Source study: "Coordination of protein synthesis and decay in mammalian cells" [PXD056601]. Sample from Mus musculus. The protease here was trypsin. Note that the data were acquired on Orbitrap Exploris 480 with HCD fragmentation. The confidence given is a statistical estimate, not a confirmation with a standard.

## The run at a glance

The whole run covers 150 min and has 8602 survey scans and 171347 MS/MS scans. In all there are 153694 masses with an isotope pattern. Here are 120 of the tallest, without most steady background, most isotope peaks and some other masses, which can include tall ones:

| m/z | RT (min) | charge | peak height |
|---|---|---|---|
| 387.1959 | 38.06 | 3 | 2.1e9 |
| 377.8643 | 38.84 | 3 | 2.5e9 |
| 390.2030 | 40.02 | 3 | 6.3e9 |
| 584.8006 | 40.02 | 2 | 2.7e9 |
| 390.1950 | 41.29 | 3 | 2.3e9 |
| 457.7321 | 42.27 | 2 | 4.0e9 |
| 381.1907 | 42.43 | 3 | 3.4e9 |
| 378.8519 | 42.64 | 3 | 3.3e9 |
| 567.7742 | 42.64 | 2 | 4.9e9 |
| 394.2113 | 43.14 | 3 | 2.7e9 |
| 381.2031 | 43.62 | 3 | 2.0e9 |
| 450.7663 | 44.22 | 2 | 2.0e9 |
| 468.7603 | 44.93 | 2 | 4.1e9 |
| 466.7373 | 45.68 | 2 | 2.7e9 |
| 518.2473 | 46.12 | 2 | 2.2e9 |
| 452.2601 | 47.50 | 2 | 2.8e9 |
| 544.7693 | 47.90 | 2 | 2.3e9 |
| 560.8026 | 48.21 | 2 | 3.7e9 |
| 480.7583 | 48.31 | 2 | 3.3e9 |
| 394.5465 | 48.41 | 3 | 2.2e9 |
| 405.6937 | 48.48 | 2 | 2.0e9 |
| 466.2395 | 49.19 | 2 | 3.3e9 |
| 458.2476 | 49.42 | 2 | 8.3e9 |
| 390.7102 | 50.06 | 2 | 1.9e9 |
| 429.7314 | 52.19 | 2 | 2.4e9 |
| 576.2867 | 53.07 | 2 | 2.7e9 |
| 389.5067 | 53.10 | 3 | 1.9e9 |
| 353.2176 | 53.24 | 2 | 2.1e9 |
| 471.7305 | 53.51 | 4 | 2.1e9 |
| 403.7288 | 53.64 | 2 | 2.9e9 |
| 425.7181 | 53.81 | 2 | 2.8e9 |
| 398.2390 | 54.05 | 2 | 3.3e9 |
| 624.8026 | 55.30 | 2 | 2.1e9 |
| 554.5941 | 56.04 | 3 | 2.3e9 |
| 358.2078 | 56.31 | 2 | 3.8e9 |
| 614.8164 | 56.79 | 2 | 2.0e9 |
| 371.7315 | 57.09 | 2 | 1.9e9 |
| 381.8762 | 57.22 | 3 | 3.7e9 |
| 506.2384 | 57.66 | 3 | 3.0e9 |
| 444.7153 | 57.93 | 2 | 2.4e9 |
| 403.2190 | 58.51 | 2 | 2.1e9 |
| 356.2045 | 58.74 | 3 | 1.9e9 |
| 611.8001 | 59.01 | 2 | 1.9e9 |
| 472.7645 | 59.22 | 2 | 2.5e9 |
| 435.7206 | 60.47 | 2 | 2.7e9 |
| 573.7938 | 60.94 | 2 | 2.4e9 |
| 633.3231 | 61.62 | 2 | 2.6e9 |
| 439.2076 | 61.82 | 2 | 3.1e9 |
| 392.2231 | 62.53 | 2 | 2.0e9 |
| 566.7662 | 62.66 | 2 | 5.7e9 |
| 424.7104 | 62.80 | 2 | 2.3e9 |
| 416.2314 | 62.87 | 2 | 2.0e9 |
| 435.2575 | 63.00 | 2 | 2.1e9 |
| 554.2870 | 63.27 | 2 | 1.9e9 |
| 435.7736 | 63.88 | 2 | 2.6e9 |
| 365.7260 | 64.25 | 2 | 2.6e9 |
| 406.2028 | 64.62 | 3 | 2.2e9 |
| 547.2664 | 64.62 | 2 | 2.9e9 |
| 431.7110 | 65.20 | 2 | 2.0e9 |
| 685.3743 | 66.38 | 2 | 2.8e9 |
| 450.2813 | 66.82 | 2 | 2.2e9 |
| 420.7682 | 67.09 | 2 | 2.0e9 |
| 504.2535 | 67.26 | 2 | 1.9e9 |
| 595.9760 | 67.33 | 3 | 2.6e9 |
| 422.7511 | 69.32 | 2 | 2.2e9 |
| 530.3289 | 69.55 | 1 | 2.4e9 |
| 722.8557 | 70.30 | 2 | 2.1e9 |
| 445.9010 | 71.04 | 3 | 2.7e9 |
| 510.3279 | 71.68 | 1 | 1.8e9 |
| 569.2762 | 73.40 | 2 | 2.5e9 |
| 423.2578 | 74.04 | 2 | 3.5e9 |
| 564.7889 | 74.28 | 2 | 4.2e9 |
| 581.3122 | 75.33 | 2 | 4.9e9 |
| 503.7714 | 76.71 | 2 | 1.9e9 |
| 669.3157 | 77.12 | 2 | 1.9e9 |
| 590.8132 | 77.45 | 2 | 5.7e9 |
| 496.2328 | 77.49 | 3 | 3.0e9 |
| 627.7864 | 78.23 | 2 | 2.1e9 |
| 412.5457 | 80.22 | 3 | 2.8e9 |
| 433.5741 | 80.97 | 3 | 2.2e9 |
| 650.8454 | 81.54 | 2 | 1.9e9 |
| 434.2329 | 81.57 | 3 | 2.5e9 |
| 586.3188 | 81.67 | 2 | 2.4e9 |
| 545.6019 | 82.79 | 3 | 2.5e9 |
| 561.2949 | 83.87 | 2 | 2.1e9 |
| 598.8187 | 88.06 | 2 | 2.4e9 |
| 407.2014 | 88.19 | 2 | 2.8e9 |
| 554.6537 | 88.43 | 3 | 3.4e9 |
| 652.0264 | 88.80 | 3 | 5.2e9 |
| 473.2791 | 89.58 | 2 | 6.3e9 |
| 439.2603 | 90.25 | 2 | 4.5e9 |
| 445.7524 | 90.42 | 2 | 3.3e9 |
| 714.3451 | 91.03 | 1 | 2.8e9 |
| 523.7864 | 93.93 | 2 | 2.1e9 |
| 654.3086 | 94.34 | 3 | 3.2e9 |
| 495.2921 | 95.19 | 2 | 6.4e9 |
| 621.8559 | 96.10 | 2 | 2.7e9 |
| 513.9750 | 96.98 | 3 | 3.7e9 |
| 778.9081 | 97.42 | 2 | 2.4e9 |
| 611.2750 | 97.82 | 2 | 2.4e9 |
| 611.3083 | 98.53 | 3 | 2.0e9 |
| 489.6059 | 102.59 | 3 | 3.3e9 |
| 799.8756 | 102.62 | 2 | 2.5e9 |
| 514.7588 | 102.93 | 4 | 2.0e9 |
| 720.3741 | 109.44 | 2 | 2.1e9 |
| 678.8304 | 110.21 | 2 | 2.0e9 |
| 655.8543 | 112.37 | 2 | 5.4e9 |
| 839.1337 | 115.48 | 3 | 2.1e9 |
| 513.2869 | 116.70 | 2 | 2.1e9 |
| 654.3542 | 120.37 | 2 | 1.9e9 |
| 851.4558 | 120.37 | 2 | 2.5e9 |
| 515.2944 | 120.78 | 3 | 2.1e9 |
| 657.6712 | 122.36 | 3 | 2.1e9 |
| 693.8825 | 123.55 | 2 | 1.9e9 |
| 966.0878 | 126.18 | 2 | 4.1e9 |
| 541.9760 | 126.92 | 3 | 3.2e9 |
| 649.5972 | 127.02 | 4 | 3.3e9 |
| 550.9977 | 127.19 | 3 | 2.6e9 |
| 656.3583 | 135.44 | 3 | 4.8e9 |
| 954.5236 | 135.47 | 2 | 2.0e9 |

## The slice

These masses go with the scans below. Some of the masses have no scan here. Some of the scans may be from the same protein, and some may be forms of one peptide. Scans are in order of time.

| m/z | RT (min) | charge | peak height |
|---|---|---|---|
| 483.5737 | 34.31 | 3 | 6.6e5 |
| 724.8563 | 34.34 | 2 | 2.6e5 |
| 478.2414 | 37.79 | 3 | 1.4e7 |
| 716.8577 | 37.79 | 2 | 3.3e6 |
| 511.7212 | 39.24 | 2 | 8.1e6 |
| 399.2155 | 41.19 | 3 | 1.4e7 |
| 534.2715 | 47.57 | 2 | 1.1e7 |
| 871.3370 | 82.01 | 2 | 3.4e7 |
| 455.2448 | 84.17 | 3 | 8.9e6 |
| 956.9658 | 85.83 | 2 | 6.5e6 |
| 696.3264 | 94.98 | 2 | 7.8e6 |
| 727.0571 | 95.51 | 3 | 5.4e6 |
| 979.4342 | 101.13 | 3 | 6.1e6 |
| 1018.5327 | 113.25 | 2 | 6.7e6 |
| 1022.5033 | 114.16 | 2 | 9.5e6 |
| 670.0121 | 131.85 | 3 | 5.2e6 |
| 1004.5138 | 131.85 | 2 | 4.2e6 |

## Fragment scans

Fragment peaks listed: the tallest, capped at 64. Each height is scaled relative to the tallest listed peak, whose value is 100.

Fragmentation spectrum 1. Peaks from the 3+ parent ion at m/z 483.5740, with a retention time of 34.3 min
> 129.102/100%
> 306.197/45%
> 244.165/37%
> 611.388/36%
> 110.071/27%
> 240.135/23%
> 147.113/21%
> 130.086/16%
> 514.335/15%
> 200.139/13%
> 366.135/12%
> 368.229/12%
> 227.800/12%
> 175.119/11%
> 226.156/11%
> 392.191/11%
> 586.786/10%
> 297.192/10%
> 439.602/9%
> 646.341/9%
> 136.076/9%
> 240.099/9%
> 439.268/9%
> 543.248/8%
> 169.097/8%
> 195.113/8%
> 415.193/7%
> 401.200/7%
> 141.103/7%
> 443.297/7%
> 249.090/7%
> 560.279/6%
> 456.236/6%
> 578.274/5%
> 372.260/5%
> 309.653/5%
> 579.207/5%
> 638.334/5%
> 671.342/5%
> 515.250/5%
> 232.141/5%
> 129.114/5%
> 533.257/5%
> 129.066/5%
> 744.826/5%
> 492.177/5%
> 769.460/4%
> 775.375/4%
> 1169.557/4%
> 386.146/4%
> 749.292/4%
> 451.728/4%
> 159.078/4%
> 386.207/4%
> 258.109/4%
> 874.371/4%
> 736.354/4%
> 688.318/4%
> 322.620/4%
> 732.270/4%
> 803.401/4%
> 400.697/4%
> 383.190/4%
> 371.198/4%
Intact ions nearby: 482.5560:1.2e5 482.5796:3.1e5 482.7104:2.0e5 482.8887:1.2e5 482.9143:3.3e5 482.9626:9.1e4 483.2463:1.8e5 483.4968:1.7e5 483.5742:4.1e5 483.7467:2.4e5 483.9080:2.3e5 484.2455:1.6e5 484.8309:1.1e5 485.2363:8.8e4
Call: M[Oxidation]TENSTSAPAAKPK
Assignment confidence: 99%
Peak identities: 129.102: y(1)-H2O | 130.086: y(1)-NH3 | 147.113: y(1) | 226.156: y(2)-H2O | 240.135: internal APA | 244.165: y(2) | 249.090: b(2) | 297.192: internal AKP | 306.197: y(6)^2 | 368.229: internal PAAK | 372.260: y(3) | 443.297: y(4) | 492.177: b(4) | 514.335: y(5) | 579.207: b(5) | 611.388: y(6) | 769.460: y(8)

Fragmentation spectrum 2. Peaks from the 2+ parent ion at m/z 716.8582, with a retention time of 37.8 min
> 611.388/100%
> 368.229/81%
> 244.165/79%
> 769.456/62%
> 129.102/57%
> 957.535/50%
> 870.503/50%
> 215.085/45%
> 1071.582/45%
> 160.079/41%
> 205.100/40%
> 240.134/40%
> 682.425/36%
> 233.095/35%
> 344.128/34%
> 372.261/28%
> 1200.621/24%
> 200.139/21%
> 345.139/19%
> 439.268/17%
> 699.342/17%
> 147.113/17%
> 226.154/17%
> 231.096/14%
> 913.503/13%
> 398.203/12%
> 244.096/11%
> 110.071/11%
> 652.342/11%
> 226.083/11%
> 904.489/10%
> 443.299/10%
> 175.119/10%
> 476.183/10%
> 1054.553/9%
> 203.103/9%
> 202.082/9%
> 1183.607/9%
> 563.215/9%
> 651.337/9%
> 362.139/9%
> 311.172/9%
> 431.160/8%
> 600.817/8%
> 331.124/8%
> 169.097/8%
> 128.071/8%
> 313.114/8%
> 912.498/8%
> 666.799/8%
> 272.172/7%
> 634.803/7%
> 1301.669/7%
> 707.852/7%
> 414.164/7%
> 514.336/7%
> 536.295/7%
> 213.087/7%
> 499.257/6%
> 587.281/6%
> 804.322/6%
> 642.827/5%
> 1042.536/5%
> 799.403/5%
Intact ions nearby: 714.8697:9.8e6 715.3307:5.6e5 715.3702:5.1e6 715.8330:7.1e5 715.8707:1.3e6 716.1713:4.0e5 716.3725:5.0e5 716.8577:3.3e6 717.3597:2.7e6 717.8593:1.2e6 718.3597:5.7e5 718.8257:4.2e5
Compared with scan 1, the neutral mass is about 16.00 Da lighter. The peaks in common include scan 1's y(1), y(2), y(3), y(4), y(5), y(6) and y(8). Moved by the same mass: scan 1's b(2) to 233.095, b(4) to 476.183, b(5) to 563.215.
Call: MTENSTSAPAAKPK
Assignment confidence: 99%
Peak identities: 129.102: y(1)-H2O | 147.113: y(1) | 169.097: internal AP | 200.139: internal AK | 202.082: internal NS | 203.103: internal TE-CO | 205.100: a(2) | 213.087: internal TE-H2O | 215.085: b(2)-H2O | 226.154: y(2)-H2O | 231.096: internal TE | 233.095: b(2) | 240.134: internal APA | 244.165: y(2) | 311.172: internal APAA | 313.114: internal ENS-H2O | 331.124: internal ENS | 344.128: b(3)-H2O | 345.139: internal TEN | 362.139: b(3) | 368.229: internal PAAK | 372.261: y(3) | 443.299: y(4) | 476.183: b(4) | 514.336: y(5) | 536.295: y(11)^2 | 563.215: b(5) | 600.817: y(12)^2 | 611.388: y(6) | 634.803: b(13)-H2O^2 | 642.827: y(13)-NH3^2 | 651.337: y(13)^2 | 682.425: y(7) | 707.852: prec-H2O^2 | 769.456: y(8) | 804.322: b(8)-H2O | 870.503: y(9) | 957.535: y(10) | 1054.553: y(11)-NH3 | 1071.582: y(11) | 1183.607: y(12)-NH3 | 1200.621: y(12) | 1301.669: y(13)

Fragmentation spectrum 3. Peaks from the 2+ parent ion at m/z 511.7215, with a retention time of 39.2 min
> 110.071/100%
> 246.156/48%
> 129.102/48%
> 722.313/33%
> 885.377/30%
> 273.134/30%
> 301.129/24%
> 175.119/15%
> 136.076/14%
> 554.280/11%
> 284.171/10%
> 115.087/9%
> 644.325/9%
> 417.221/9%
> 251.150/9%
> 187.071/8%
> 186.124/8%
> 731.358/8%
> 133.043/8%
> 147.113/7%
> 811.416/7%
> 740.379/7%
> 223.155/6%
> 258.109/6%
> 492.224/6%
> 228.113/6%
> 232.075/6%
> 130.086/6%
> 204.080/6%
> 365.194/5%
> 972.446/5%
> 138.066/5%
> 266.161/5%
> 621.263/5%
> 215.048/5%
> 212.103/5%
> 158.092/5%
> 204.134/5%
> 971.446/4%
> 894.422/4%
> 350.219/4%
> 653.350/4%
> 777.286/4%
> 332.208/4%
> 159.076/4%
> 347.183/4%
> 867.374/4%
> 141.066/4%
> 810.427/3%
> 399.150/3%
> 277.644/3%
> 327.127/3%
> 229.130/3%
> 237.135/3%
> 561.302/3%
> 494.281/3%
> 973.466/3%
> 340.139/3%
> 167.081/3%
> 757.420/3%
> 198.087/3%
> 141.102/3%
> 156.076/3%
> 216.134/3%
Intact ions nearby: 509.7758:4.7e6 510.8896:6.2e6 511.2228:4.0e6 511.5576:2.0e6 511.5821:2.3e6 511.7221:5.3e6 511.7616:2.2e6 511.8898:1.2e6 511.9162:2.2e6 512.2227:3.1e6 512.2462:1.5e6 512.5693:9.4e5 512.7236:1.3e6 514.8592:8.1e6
Call: HYTEMDAR
Assignment confidence: 99%
Peak identities: 110.071: H immonium | 136.076: Y immonium | 158.092: y(1)-NH3 | 159.076: internal DA-CO | 175.119: y(1) | 187.071: internal DA | 229.130: y(2)-NH3 | 246.156: y(2) | 273.134: a(2) | 301.129: b(2) | 492.224: y(4) | 621.263: y(5) | 722.313: y(6) | 777.286: b(6) | 867.374: y(7)-H2O | 885.377: y(7)

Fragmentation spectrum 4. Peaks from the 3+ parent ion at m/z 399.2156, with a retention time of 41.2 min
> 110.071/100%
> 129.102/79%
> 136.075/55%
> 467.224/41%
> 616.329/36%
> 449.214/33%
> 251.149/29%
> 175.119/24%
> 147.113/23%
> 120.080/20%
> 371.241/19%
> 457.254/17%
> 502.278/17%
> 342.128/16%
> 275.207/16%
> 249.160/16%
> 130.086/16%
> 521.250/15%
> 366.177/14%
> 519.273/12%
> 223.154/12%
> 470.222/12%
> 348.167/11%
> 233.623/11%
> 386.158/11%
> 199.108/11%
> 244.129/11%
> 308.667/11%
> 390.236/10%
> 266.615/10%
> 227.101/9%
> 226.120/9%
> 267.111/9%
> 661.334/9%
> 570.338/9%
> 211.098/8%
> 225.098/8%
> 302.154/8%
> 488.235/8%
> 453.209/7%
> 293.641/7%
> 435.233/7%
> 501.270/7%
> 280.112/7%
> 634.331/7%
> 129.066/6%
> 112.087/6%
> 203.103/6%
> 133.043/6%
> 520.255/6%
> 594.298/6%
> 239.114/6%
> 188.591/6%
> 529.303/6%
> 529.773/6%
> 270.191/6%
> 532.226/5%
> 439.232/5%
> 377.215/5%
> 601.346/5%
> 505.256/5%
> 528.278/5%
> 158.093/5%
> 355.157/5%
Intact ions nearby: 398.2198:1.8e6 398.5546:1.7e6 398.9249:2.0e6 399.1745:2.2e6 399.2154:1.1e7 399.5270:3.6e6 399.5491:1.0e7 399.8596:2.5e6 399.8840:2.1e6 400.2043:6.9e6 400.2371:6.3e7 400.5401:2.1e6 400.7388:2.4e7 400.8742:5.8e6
Call: HLDTIPEDKK
Assignment confidence: 99%
Peak identities: 110.071: H immonium | 129.102: y(1)-H2O | 130.086: y(1)-NH3 | 147.113: y(1) | 223.154: a(2) | 251.149: b(2) | 275.207: y(2) | 308.667: y(5)^2 | 342.128: internal PED | 348.167: b(3)-H2O | 366.177: b(3) | 390.236: y(3) | 439.232: a(4) | 449.214: b(4)-H2O | 467.224: b(4) | 470.222: internal PEDK | 501.270: y(4)-H2O | 519.273: y(4) | 616.329: y(5)

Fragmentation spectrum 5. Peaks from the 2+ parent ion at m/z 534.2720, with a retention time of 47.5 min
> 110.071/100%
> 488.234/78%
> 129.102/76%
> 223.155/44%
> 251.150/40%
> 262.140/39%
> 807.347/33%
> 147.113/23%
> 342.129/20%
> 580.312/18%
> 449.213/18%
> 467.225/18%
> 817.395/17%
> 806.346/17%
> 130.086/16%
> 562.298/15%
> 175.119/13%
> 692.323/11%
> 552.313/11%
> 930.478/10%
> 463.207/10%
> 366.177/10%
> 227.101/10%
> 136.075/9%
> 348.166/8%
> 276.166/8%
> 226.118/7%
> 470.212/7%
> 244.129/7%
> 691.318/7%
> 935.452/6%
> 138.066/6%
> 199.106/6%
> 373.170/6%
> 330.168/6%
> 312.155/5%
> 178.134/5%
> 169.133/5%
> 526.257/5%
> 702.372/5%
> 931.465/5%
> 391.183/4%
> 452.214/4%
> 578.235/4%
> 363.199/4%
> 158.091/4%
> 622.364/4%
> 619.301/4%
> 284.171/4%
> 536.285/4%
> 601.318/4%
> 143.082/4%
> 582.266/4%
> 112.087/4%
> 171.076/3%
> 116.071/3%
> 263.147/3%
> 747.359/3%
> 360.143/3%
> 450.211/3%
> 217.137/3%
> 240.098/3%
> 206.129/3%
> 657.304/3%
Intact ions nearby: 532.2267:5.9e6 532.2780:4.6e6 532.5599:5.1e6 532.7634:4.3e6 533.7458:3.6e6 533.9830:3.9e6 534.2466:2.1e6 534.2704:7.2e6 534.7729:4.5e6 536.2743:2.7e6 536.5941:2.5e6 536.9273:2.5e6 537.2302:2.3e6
Compared with scan 4, this peptide measures about 128.10 Da lighter. Shared peaks include that scan's b(2), b(3), b(4) and y(1). Shifted by that mass: that scan's y(3) to 262.140 (y(2) here), y(4) to 391.183 (y(3) here), y(5) to 488.234 (y(4) here).
Call: HLDTIPEDK
Assignment confidence: 99%
Peak identities: 110.071: H immonium | 129.102: y(1)-H2O | 130.086: y(1)-NH3 | 147.113: y(1) | 199.106: internal PE-CO | 223.155: a(2) | 227.101: internal PE | 244.129: y(2)-H2O | 251.150: b(2) | 262.140: y(2) | 312.155: internal LDT-H2O | 330.168: internal LDT | 342.129: internal PED | 348.166: b(3)-H2O | 366.177: b(3) | 373.170: y(3)-H2O | 391.183: y(3) | 449.213: b(4)-H2O | 452.214: b(8)-H2O^2 | 467.225: b(4) | 488.234: y(4) | 552.313: a(5) | 562.298: b(5)-H2O | 580.312: b(5) | 601.318: y(5) | 702.372: y(6) | 817.395: y(7) | 930.478: y(8)

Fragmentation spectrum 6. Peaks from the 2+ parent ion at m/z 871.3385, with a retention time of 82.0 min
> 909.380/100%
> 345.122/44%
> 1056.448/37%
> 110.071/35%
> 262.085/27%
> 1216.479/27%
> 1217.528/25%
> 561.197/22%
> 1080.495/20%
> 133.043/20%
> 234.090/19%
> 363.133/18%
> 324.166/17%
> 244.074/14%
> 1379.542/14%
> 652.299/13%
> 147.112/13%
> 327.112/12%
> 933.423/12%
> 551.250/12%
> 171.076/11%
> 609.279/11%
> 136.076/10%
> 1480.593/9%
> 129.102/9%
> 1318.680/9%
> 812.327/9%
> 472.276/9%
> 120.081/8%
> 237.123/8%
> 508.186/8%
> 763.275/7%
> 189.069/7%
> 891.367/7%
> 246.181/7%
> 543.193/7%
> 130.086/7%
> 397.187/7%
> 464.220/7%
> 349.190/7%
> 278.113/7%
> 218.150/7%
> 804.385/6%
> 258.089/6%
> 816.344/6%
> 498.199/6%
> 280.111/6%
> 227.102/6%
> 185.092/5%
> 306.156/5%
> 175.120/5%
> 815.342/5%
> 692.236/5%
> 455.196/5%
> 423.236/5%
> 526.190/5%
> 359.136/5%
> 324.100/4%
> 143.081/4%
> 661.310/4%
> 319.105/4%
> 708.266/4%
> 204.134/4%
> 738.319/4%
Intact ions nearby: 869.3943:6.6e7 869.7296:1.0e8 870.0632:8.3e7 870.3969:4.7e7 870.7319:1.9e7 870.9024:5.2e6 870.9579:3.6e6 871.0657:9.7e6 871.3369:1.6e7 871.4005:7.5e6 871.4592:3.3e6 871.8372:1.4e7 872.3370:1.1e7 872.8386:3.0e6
Call: C[Carbamidomethyl]TTYC[Carbamidomethyl]FPC[Carbamidomethyl]TSDMAK
Assignment confidence: 99%
Peak identities: 120.081: F immonium | 129.102: y(1)-H2O | 130.086: y(1)-NH3 | 133.043: a(1) | 136.076: Y immonium | 147.112: y(1) | 218.150: y(2) | 234.090: a(2) | 244.074: b(2)-H2O | 258.089: internal PC[Carbamidomethyl] | 262.085: b(2) | 324.100: internal YC[Carbamidomethyl] | 345.122: b(3)-H2O | 349.190: y(3) | 359.136: internal PC[Carbamidomethyl]T | 363.133: b(3) | 455.196: y(8)^2 | 464.220: y(4) | 508.186: b(4)-H2O | 551.250: y(5) | 561.197: internal PC[Carbamidomethyl]TSD | 652.299: y(6) | 692.236: internal PC[Carbamidomethyl]TSDM | 812.327: y(7) | 891.367: y(8)-H2O | 909.380: y(8) | 1056.448: y(9) | 1216.479: y(10) | 1379.542: y(11) | 1480.593: y(12)
Likely also present: GYGFVHFETQEAAER, charge 2, m/z 870.90; its peaks: 175.120: y(1) | 278.113: b(3) | 661.310: b(6) | 804.385: y(7) | 933.423: y(8) | 1080.495: y(9)

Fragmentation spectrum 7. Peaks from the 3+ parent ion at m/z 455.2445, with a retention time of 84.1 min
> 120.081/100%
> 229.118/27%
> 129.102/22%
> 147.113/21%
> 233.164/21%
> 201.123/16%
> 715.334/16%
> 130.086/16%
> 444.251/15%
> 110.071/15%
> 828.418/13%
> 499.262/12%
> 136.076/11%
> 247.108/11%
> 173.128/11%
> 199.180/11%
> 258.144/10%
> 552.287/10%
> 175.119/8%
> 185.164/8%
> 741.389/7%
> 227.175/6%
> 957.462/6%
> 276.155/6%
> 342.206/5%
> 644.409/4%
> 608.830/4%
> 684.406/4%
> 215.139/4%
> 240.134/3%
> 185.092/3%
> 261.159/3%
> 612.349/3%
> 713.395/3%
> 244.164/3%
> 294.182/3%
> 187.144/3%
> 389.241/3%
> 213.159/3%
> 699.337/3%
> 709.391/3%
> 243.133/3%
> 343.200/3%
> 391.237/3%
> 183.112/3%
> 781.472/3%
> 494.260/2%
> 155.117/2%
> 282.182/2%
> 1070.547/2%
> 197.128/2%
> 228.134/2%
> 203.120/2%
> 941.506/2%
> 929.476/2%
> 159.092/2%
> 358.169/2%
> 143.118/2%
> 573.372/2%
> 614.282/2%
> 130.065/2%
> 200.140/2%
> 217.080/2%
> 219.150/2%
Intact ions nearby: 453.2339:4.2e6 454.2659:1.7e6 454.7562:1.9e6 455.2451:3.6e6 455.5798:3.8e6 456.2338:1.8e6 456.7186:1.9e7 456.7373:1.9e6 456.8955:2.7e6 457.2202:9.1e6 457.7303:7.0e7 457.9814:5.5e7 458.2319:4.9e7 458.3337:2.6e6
Call: FLTDLRNDIEK
Assignment confidence: 99%
Peak identities: 120.081: F immonium | 129.102: y(1)-H2O | 130.086: y(1)-NH3 | 147.113: y(1) | 187.144: internal LT-CO | 197.128: internal LT-H2O | 201.123: internal DL-CO | 215.139: internal LT | 217.080: internal TD | 229.118: internal DL | 233.164: a(2) | 243.133: internal IE | 258.144: y(2)-H2O | 261.159: b(2) | 276.155: y(2) | 389.241: y(3) | 444.251: y(7)^2 | 499.262: internal DLRN | 552.287: y(9)^2 | 608.830: y(10)^2

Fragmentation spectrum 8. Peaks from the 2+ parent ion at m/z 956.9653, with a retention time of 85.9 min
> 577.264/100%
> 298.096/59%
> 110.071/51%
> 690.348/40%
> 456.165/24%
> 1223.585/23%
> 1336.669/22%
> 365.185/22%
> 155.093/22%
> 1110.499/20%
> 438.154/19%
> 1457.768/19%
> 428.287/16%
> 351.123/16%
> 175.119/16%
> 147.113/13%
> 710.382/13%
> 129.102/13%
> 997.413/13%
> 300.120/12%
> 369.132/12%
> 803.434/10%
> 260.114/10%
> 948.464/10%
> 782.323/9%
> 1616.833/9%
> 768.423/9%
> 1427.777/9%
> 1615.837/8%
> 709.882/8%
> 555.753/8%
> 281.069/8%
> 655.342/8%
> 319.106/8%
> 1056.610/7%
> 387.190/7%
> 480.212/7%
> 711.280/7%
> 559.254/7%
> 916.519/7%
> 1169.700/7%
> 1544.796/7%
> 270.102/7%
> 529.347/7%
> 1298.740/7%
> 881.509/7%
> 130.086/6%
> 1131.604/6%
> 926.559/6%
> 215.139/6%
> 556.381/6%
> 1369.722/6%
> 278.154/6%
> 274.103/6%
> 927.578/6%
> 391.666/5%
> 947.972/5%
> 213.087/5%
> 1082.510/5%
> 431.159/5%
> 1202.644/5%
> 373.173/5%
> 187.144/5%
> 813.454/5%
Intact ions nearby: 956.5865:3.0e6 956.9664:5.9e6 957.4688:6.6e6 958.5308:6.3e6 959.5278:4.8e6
Call: HC[Carbamidomethyl]ASPSAASQLILPDSMK
Assignment confidence: 99%
Peak identities: 110.071: H immonium | 129.102: y(1)-H2O | 130.086: y(1)-NH3 | 147.113: y(1) | 213.087: internal PD | 270.102: a(2) | 278.154: y(2) | 298.096: b(2) | 300.120: internal PDS | 319.106: internal C[Carbamidomethyl]AS | 351.123: b(3)-H2O | 365.185: y(3) | 369.132: b(3) | 431.159: internal PDSM | 438.154: b(4)-H2O | 456.165: b(4) | 480.212: y(4) | 555.753: b(11)^2 | 559.254: y(5)-H2O | 577.264: y(5) | 690.348: y(6) | 711.280: b(7) | 782.323: b(8) | 803.434: y(7) | 916.519: y(8) | 997.413: b(10) | 1082.510: a(11) | 1110.499: b(11) | 1131.604: y(10) | 1202.644: y(11) | 1223.585: b(12) | 1336.669: b(13) | 1457.768: y(14) | 1544.796: y(15) | 1615.837: y(16) | 1616.833: y(16) iso1

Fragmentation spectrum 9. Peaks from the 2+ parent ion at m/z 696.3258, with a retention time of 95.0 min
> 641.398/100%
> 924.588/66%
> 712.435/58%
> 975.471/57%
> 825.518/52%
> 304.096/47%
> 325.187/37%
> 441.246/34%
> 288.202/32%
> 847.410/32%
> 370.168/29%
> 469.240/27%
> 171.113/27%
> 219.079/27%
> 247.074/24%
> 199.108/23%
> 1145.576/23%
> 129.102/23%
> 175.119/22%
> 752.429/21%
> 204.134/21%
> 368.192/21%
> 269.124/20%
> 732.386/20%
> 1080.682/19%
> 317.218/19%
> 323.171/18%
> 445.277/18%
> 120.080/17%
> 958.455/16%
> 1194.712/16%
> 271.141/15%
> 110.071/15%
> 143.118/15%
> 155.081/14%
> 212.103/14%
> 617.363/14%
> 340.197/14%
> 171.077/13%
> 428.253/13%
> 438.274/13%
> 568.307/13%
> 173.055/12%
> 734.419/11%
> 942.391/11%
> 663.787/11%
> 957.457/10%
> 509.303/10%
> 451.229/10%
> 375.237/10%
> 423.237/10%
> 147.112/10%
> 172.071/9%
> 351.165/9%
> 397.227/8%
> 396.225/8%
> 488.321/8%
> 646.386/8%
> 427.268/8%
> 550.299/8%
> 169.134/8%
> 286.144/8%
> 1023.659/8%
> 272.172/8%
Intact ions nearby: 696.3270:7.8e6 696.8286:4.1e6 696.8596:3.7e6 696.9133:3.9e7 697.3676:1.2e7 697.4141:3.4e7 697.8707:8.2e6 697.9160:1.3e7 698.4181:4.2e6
Call: DMGIQDDELSLR
Assignment confidence: 99%
Peak identities: 175.119: y(1) | 219.079: a(2) | 247.074: b(2) | 288.202: y(2) | 304.096: b(3) | 375.237: y(3) | 488.321: y(4) | 617.363: y(5) | 732.386: y(6) | 847.410: y(7) | 957.457: y(8)-H2O | 958.455: y(8)-NH3 | 975.471: y(8) | 1145.576: y(10)
Likely also present: TPNGVVLAPVQLGK, charge 2, m/z 696.91; its peaks: 147.112: y(1) | 199.108: b(2) | 204.134: y(2) | 317.218: y(3) | 445.277: y(4) | 469.240: b(5) | 568.307: b(6) | 641.398: y(6) | 712.435: y(7) | 752.429: b(8) | 825.518: y(8) | 924.588: y(9) | 1023.659: y(10) | 1080.682: y(11) | 1194.712: y(12)

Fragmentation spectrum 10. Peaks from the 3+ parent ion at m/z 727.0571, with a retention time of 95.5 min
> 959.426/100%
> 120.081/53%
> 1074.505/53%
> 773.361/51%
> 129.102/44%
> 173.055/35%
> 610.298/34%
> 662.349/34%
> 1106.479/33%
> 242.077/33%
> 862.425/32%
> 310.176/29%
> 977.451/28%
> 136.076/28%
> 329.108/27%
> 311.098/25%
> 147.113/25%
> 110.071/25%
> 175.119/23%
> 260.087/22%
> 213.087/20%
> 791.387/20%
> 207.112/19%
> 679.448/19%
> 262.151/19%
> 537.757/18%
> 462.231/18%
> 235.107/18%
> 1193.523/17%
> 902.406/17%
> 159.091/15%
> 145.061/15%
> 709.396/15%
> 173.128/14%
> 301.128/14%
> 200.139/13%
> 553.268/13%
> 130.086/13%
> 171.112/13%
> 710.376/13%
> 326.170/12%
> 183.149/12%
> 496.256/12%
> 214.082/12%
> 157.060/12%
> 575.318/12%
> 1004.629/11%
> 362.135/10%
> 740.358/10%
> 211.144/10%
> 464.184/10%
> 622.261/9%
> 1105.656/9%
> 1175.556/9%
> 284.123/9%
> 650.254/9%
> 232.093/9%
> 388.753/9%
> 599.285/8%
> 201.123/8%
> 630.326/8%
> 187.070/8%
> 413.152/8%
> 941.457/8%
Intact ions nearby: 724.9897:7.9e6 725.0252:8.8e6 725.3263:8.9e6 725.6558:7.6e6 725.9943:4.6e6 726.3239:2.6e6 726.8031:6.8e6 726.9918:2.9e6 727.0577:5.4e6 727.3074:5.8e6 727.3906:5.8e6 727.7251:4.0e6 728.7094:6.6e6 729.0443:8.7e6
Call: IGVAKPLPIDTPDAESIAESR
Assignment confidence: 99%
Peak identities: 171.112: b(2) | 175.119: y(1) | 262.151: y(2) | 284.123: internal PDA | 326.170: internal PID | 388.753: b(8)^2 | 462.231: y(4) | 537.757: y(10)^2 | 575.318: y(5) | 662.349: y(6) | 679.448: b(7) | 791.387: y(7) | 862.425: y(8) | 977.451: y(9) | 1074.505: y(10) | 1105.656: b(11) | 1175.556: y(11)

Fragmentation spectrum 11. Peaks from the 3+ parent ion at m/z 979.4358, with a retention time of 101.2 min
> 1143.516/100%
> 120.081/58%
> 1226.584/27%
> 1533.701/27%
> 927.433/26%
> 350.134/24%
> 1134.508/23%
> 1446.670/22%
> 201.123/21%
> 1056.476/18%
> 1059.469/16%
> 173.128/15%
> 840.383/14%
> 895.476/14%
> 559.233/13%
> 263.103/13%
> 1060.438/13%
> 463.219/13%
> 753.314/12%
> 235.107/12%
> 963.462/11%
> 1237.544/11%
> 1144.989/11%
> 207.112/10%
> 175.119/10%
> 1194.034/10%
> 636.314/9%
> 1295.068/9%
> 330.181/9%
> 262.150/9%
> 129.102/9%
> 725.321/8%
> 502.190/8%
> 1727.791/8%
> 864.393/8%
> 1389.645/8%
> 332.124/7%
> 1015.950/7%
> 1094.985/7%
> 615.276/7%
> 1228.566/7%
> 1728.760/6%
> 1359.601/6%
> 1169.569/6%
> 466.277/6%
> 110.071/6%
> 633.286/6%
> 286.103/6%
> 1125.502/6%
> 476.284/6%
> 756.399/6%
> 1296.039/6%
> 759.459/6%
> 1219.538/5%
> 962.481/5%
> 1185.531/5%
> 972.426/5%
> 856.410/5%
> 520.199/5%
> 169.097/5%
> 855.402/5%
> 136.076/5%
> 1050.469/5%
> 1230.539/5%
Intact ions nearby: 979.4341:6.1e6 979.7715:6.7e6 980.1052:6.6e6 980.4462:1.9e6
Call: LSFDSTPASSTDGHSGYGLESGFC[Carbamidomethyl]TISR
Assignment confidence: 99%
Peak identities: 110.071: H immonium | 120.081: F immonium | 136.076: Y immonium | 169.097: internal PA | 173.128: a(2) | 175.119: y(1) | 201.123: b(2) | 207.112: internal SF-CO | 235.107: internal SF | 262.150: y(2) | 263.103: internal FD | 330.181: b(3)-H2O | 332.124: internal SFD-H2O | 350.134: internal SFD | 463.219: b(4) | 476.284: y(4) | 559.233: internal PASSTD | 633.286: b(6)-H2O | 636.314: y(5) | 855.402: y(16)-H2O^2 | 864.393: y(16)^2 | 927.433: y(8) | 972.426: y(18)^2 | 1015.950: y(19)^2 | 1050.469: y(20)-H2O^2 | 1056.476: y(9) | 1059.469: y(20)^2 | 1094.985: y(21)^2 | 1134.508: y(22)-H2O^2 | 1143.516: y(22)^2 | 1169.569: y(10) | 1185.531: y(23)-NH3^2 | 1194.034: y(23)^2 | 1226.584: y(11) | 1237.544: y(24)^2 | 1295.068: y(25)^2 | 1359.601: y(26)-H2O^2 | 1389.645: y(12) | 1446.670: y(13) | 1533.701: y(14) | 1727.791: y(16)

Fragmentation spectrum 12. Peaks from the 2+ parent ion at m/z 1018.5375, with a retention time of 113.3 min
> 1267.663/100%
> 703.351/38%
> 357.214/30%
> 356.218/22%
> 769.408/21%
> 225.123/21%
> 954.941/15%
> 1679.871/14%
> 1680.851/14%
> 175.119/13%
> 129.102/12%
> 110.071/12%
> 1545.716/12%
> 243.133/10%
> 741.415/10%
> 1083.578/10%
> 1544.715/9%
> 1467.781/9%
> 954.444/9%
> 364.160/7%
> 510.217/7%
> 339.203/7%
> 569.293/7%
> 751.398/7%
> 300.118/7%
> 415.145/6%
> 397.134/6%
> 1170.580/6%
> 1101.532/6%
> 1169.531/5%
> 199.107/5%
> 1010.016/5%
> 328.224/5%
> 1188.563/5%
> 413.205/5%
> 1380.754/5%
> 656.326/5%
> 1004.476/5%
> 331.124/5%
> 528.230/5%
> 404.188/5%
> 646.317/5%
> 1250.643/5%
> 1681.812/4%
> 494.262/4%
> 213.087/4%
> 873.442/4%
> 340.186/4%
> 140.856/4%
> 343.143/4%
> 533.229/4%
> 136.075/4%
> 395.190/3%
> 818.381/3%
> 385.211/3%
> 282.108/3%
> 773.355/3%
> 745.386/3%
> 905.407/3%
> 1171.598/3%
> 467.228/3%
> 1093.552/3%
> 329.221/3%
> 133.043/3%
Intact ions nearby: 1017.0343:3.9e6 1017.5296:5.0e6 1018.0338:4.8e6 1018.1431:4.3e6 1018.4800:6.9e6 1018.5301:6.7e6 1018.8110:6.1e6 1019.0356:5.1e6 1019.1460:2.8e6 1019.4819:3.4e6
Call: KLDPDSIPSPIQVIENDR
Assignment confidence: 99%
Peak identities: 175.119: y(1) | 213.087: internal DP | 225.123: internal IE-H2O | 243.133: internal IE | 282.108: internal PDS-H2O | 300.118: internal PDS | 329.221: a(3) | 339.203: b(3)-H2O | 340.186: b(3)-NH3 | 357.214: b(3) | 385.211: internal SIPS | 404.188: y(3) | 413.205: internal PDSI | 415.145: internal DPDS | 533.229: y(4) | 569.293: b(5) | 646.317: y(5) | 656.326: b(6) | 741.415: a(7) | 745.386: y(6) | 751.398: b(7)-H2O | 769.408: b(7) | 873.442: y(7) | 1010.016: prec-NH3^2 | 1083.578: y(9) | 1250.643: y(11)-NH3 | 1267.663: y(11) | 1380.754: y(12) | 1467.781: y(13) | 1679.871: y(15)

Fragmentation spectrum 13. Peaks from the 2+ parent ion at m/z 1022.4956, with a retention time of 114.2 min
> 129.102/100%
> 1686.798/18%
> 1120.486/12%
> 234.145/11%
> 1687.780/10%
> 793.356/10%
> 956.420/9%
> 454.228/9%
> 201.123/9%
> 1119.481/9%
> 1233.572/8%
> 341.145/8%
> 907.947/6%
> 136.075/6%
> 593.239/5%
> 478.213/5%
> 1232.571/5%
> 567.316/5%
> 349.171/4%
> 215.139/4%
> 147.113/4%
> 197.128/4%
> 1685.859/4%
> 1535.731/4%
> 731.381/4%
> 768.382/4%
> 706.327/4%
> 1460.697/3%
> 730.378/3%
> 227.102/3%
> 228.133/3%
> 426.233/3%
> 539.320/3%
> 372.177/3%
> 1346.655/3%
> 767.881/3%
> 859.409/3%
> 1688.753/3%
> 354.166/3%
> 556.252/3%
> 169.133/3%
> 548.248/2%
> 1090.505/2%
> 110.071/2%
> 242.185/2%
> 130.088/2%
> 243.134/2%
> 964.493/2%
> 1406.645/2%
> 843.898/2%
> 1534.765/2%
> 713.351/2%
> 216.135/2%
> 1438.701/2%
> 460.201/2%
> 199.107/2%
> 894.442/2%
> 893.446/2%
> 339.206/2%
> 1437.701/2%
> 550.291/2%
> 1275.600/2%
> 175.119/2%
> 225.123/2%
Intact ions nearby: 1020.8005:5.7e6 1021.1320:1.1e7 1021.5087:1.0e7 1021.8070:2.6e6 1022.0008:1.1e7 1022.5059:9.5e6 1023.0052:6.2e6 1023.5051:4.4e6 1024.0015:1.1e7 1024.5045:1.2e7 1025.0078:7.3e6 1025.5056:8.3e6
Call: AIPVQEMEDNSVLEQWR
Assignment confidence: 75%
Peak identities: 175.119: y(1) | 731.381: y(5) | 1275.600: y(10) | 1406.645: y(11)

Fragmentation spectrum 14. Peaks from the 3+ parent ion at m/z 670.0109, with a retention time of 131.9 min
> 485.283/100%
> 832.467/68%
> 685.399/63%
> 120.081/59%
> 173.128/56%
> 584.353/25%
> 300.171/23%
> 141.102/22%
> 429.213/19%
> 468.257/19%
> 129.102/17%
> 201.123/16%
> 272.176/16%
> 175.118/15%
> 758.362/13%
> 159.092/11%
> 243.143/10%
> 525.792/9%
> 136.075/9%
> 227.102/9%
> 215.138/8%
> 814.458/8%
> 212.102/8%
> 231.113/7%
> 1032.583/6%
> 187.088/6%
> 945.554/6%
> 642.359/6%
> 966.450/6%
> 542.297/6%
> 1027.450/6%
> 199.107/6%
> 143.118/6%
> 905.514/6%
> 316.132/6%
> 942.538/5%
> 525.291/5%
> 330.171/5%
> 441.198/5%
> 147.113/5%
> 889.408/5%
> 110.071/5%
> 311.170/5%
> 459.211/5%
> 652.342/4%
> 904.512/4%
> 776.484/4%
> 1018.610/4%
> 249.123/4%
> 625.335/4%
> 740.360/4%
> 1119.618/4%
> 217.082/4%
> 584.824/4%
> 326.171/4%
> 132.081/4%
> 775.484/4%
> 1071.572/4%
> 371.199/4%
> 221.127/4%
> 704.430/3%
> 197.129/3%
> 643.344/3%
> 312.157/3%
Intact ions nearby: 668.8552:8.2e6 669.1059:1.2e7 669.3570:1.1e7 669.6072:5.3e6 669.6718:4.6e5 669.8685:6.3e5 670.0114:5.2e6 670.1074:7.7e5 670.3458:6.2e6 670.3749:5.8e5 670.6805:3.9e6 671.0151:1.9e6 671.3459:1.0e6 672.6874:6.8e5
Call: LWELTDMSSIFTVPNVR
Assignment confidence: 99%
Peak identities: 120.081: F immonium | 159.092: W immonium | 173.128: internal SI-CO | 175.118: y(1) | 197.129: internal VP | 201.123: internal SI | 212.102: internal PN | 215.138: internal LT | 217.082: internal TD | 221.127: internal FT-CO | 231.113: internal FT-H2O | 243.143: y(4)^2 | 249.123: internal FT | 272.176: a(2) | 300.171: b(2) | 311.170: internal VPN | 316.132: internal WE | 371.199: y(3)-NH3 | 429.213: b(3) | 459.211: internal ELTD | 468.257: y(4)-NH3 | 485.283: y(4) | 542.297: b(4) | 584.353: y(5) | 625.335: b(5)-H2O | 643.344: b(5) | 685.399: y(6) | 740.360: b(6)-H2O | 814.458: y(7)-H2O | 832.467: y(7) | 889.408: b(7) | 945.554: y(8) | 1032.583: y(9) | 1119.618: y(10)

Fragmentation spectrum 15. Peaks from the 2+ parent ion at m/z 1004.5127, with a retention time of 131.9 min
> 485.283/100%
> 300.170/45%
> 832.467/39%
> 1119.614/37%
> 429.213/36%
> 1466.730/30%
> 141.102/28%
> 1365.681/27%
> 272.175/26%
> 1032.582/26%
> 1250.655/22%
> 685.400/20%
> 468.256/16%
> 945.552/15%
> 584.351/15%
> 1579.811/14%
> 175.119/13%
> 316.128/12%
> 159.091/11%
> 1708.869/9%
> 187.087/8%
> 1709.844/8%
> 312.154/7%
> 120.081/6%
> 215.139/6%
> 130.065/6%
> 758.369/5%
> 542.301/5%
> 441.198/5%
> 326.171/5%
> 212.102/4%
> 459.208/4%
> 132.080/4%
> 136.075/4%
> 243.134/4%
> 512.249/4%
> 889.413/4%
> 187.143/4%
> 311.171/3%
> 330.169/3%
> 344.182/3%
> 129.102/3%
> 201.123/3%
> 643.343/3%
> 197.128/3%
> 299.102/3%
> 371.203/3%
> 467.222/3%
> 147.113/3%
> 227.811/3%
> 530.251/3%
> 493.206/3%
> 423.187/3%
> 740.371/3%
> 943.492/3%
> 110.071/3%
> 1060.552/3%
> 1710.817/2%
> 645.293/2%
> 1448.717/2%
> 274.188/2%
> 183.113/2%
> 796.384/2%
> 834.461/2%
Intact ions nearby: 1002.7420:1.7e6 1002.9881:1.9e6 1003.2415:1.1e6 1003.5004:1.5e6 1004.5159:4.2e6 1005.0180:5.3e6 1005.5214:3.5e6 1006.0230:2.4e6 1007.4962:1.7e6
The same neutral mass as scan 14, at another charge and at about the same time. Shared peaks include that scan's y(1), y(4), y(5), y(6), y(7), y(8), y(9) and y(10).
Call: LWELTDMSSIFTVPNVR
Assignment confidence: 99%
Peak identities: 120.081: F immonium | 159.091: W immonium | 175.119: y(1) | 183.113: internal SI-H2O | 187.143: internal LT-CO | 197.128: internal VP | 201.123: internal SI | 212.102: internal PN | 215.139: internal LT | 243.134: internal EL | 272.175: a(2) | 274.188: y(2) | 300.170: b(2) | 311.171: internal VPN | 316.128: internal WE | 326.171: internal ELT-H2O | 344.182: internal ELT | 371.203: y(3)-NH3 | 429.213: b(3) | 459.208: internal ELTD | 468.256: y(4)-NH3 | 485.283: y(4) | 542.301: b(4) | 584.351: y(5) | 643.343: b(5) | 685.400: y(6) | 758.369: b(6) | 832.467: y(7) | 889.413: b(7) | 945.552: y(8) | 1032.582: y(9) | 1119.614: y(10) | 1250.655: y(11) | 1365.681: y(12) | 1448.717: y(13)-H2O | 1466.730: y(13) | 1579.811: y(14) | 1708.869: y(15)

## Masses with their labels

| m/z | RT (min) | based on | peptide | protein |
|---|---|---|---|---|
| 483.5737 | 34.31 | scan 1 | M[Oxidation]TENSTSAPAAKPK | H1-0 |
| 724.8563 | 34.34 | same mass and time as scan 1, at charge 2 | M[Oxidation]TENSTSAPAAKPK | H1-0 |
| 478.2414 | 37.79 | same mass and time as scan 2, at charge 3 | MTENSTSAPAAKPK | H1-0 |
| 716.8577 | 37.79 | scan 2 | MTENSTSAPAAKPK | H1-0 |
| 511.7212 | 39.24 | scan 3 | HYTEMDAR | Cdc42ep1 |
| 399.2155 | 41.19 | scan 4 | HLDTIPEDKK | Cdk14 |
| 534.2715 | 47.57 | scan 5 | HLDTIPEDK | Cdk14 |
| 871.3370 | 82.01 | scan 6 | C[Carbamidomethyl]TTYC[Carbamidomethyl]FPC[Carbamidomethyl]TSDMAK | Sec24d |
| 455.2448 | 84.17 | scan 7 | FLTDLRNDIEK | Sec24d |
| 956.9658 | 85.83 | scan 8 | HC[Carbamidomethyl]ASPSAASQLILPDSMK | Sec24d |
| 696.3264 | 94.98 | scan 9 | DMGIQDDELSLR | Ubl7 |
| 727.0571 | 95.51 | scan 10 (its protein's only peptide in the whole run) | IGVAKPLPIDTPDAESIAESR | Mpdz (rests on one peptide) |
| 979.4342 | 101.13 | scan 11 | LSFDSTPASSTDGHSGYGLESGFC[Carbamidomethyl]TISR | Cdc42ep1 |
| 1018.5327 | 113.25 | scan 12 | KLDPDSIPSPIQVIENDR | Sec24d |
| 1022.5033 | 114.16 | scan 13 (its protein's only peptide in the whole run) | AIPVQEMEDNSVLEQWR (uncertain) | Shoc1, if the peptide is right (rests on one peptide) |
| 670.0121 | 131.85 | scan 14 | LWELTDMSSIFTVPNVR | Cdk14 |
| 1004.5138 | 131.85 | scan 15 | LWELTDMSSIFTVPNVR | Cdk14 |

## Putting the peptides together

- Scans 3 and 11: 2 peptides of Cdc42 effector protein 1 (Cdc42ep1, Q91W92). These scans cover residues 138-165 and 348-355 of its 409 residues.
- Scans 4, 5, 14 and 15: 3 peptides of Cyclin-dependent kinase 14 (Cdk14, O35495). These scans cover residues 61-70 and 426-442 of its 469 residues.
- Scans 6, 7, 8 and 12: 4 peptides of SEC24 homolog D, COPII coat complex component (Sec24d, Q6NXL1). These scans cover residues 258-275, 314-327, 673-683 and 823-840 of its 1032 residues.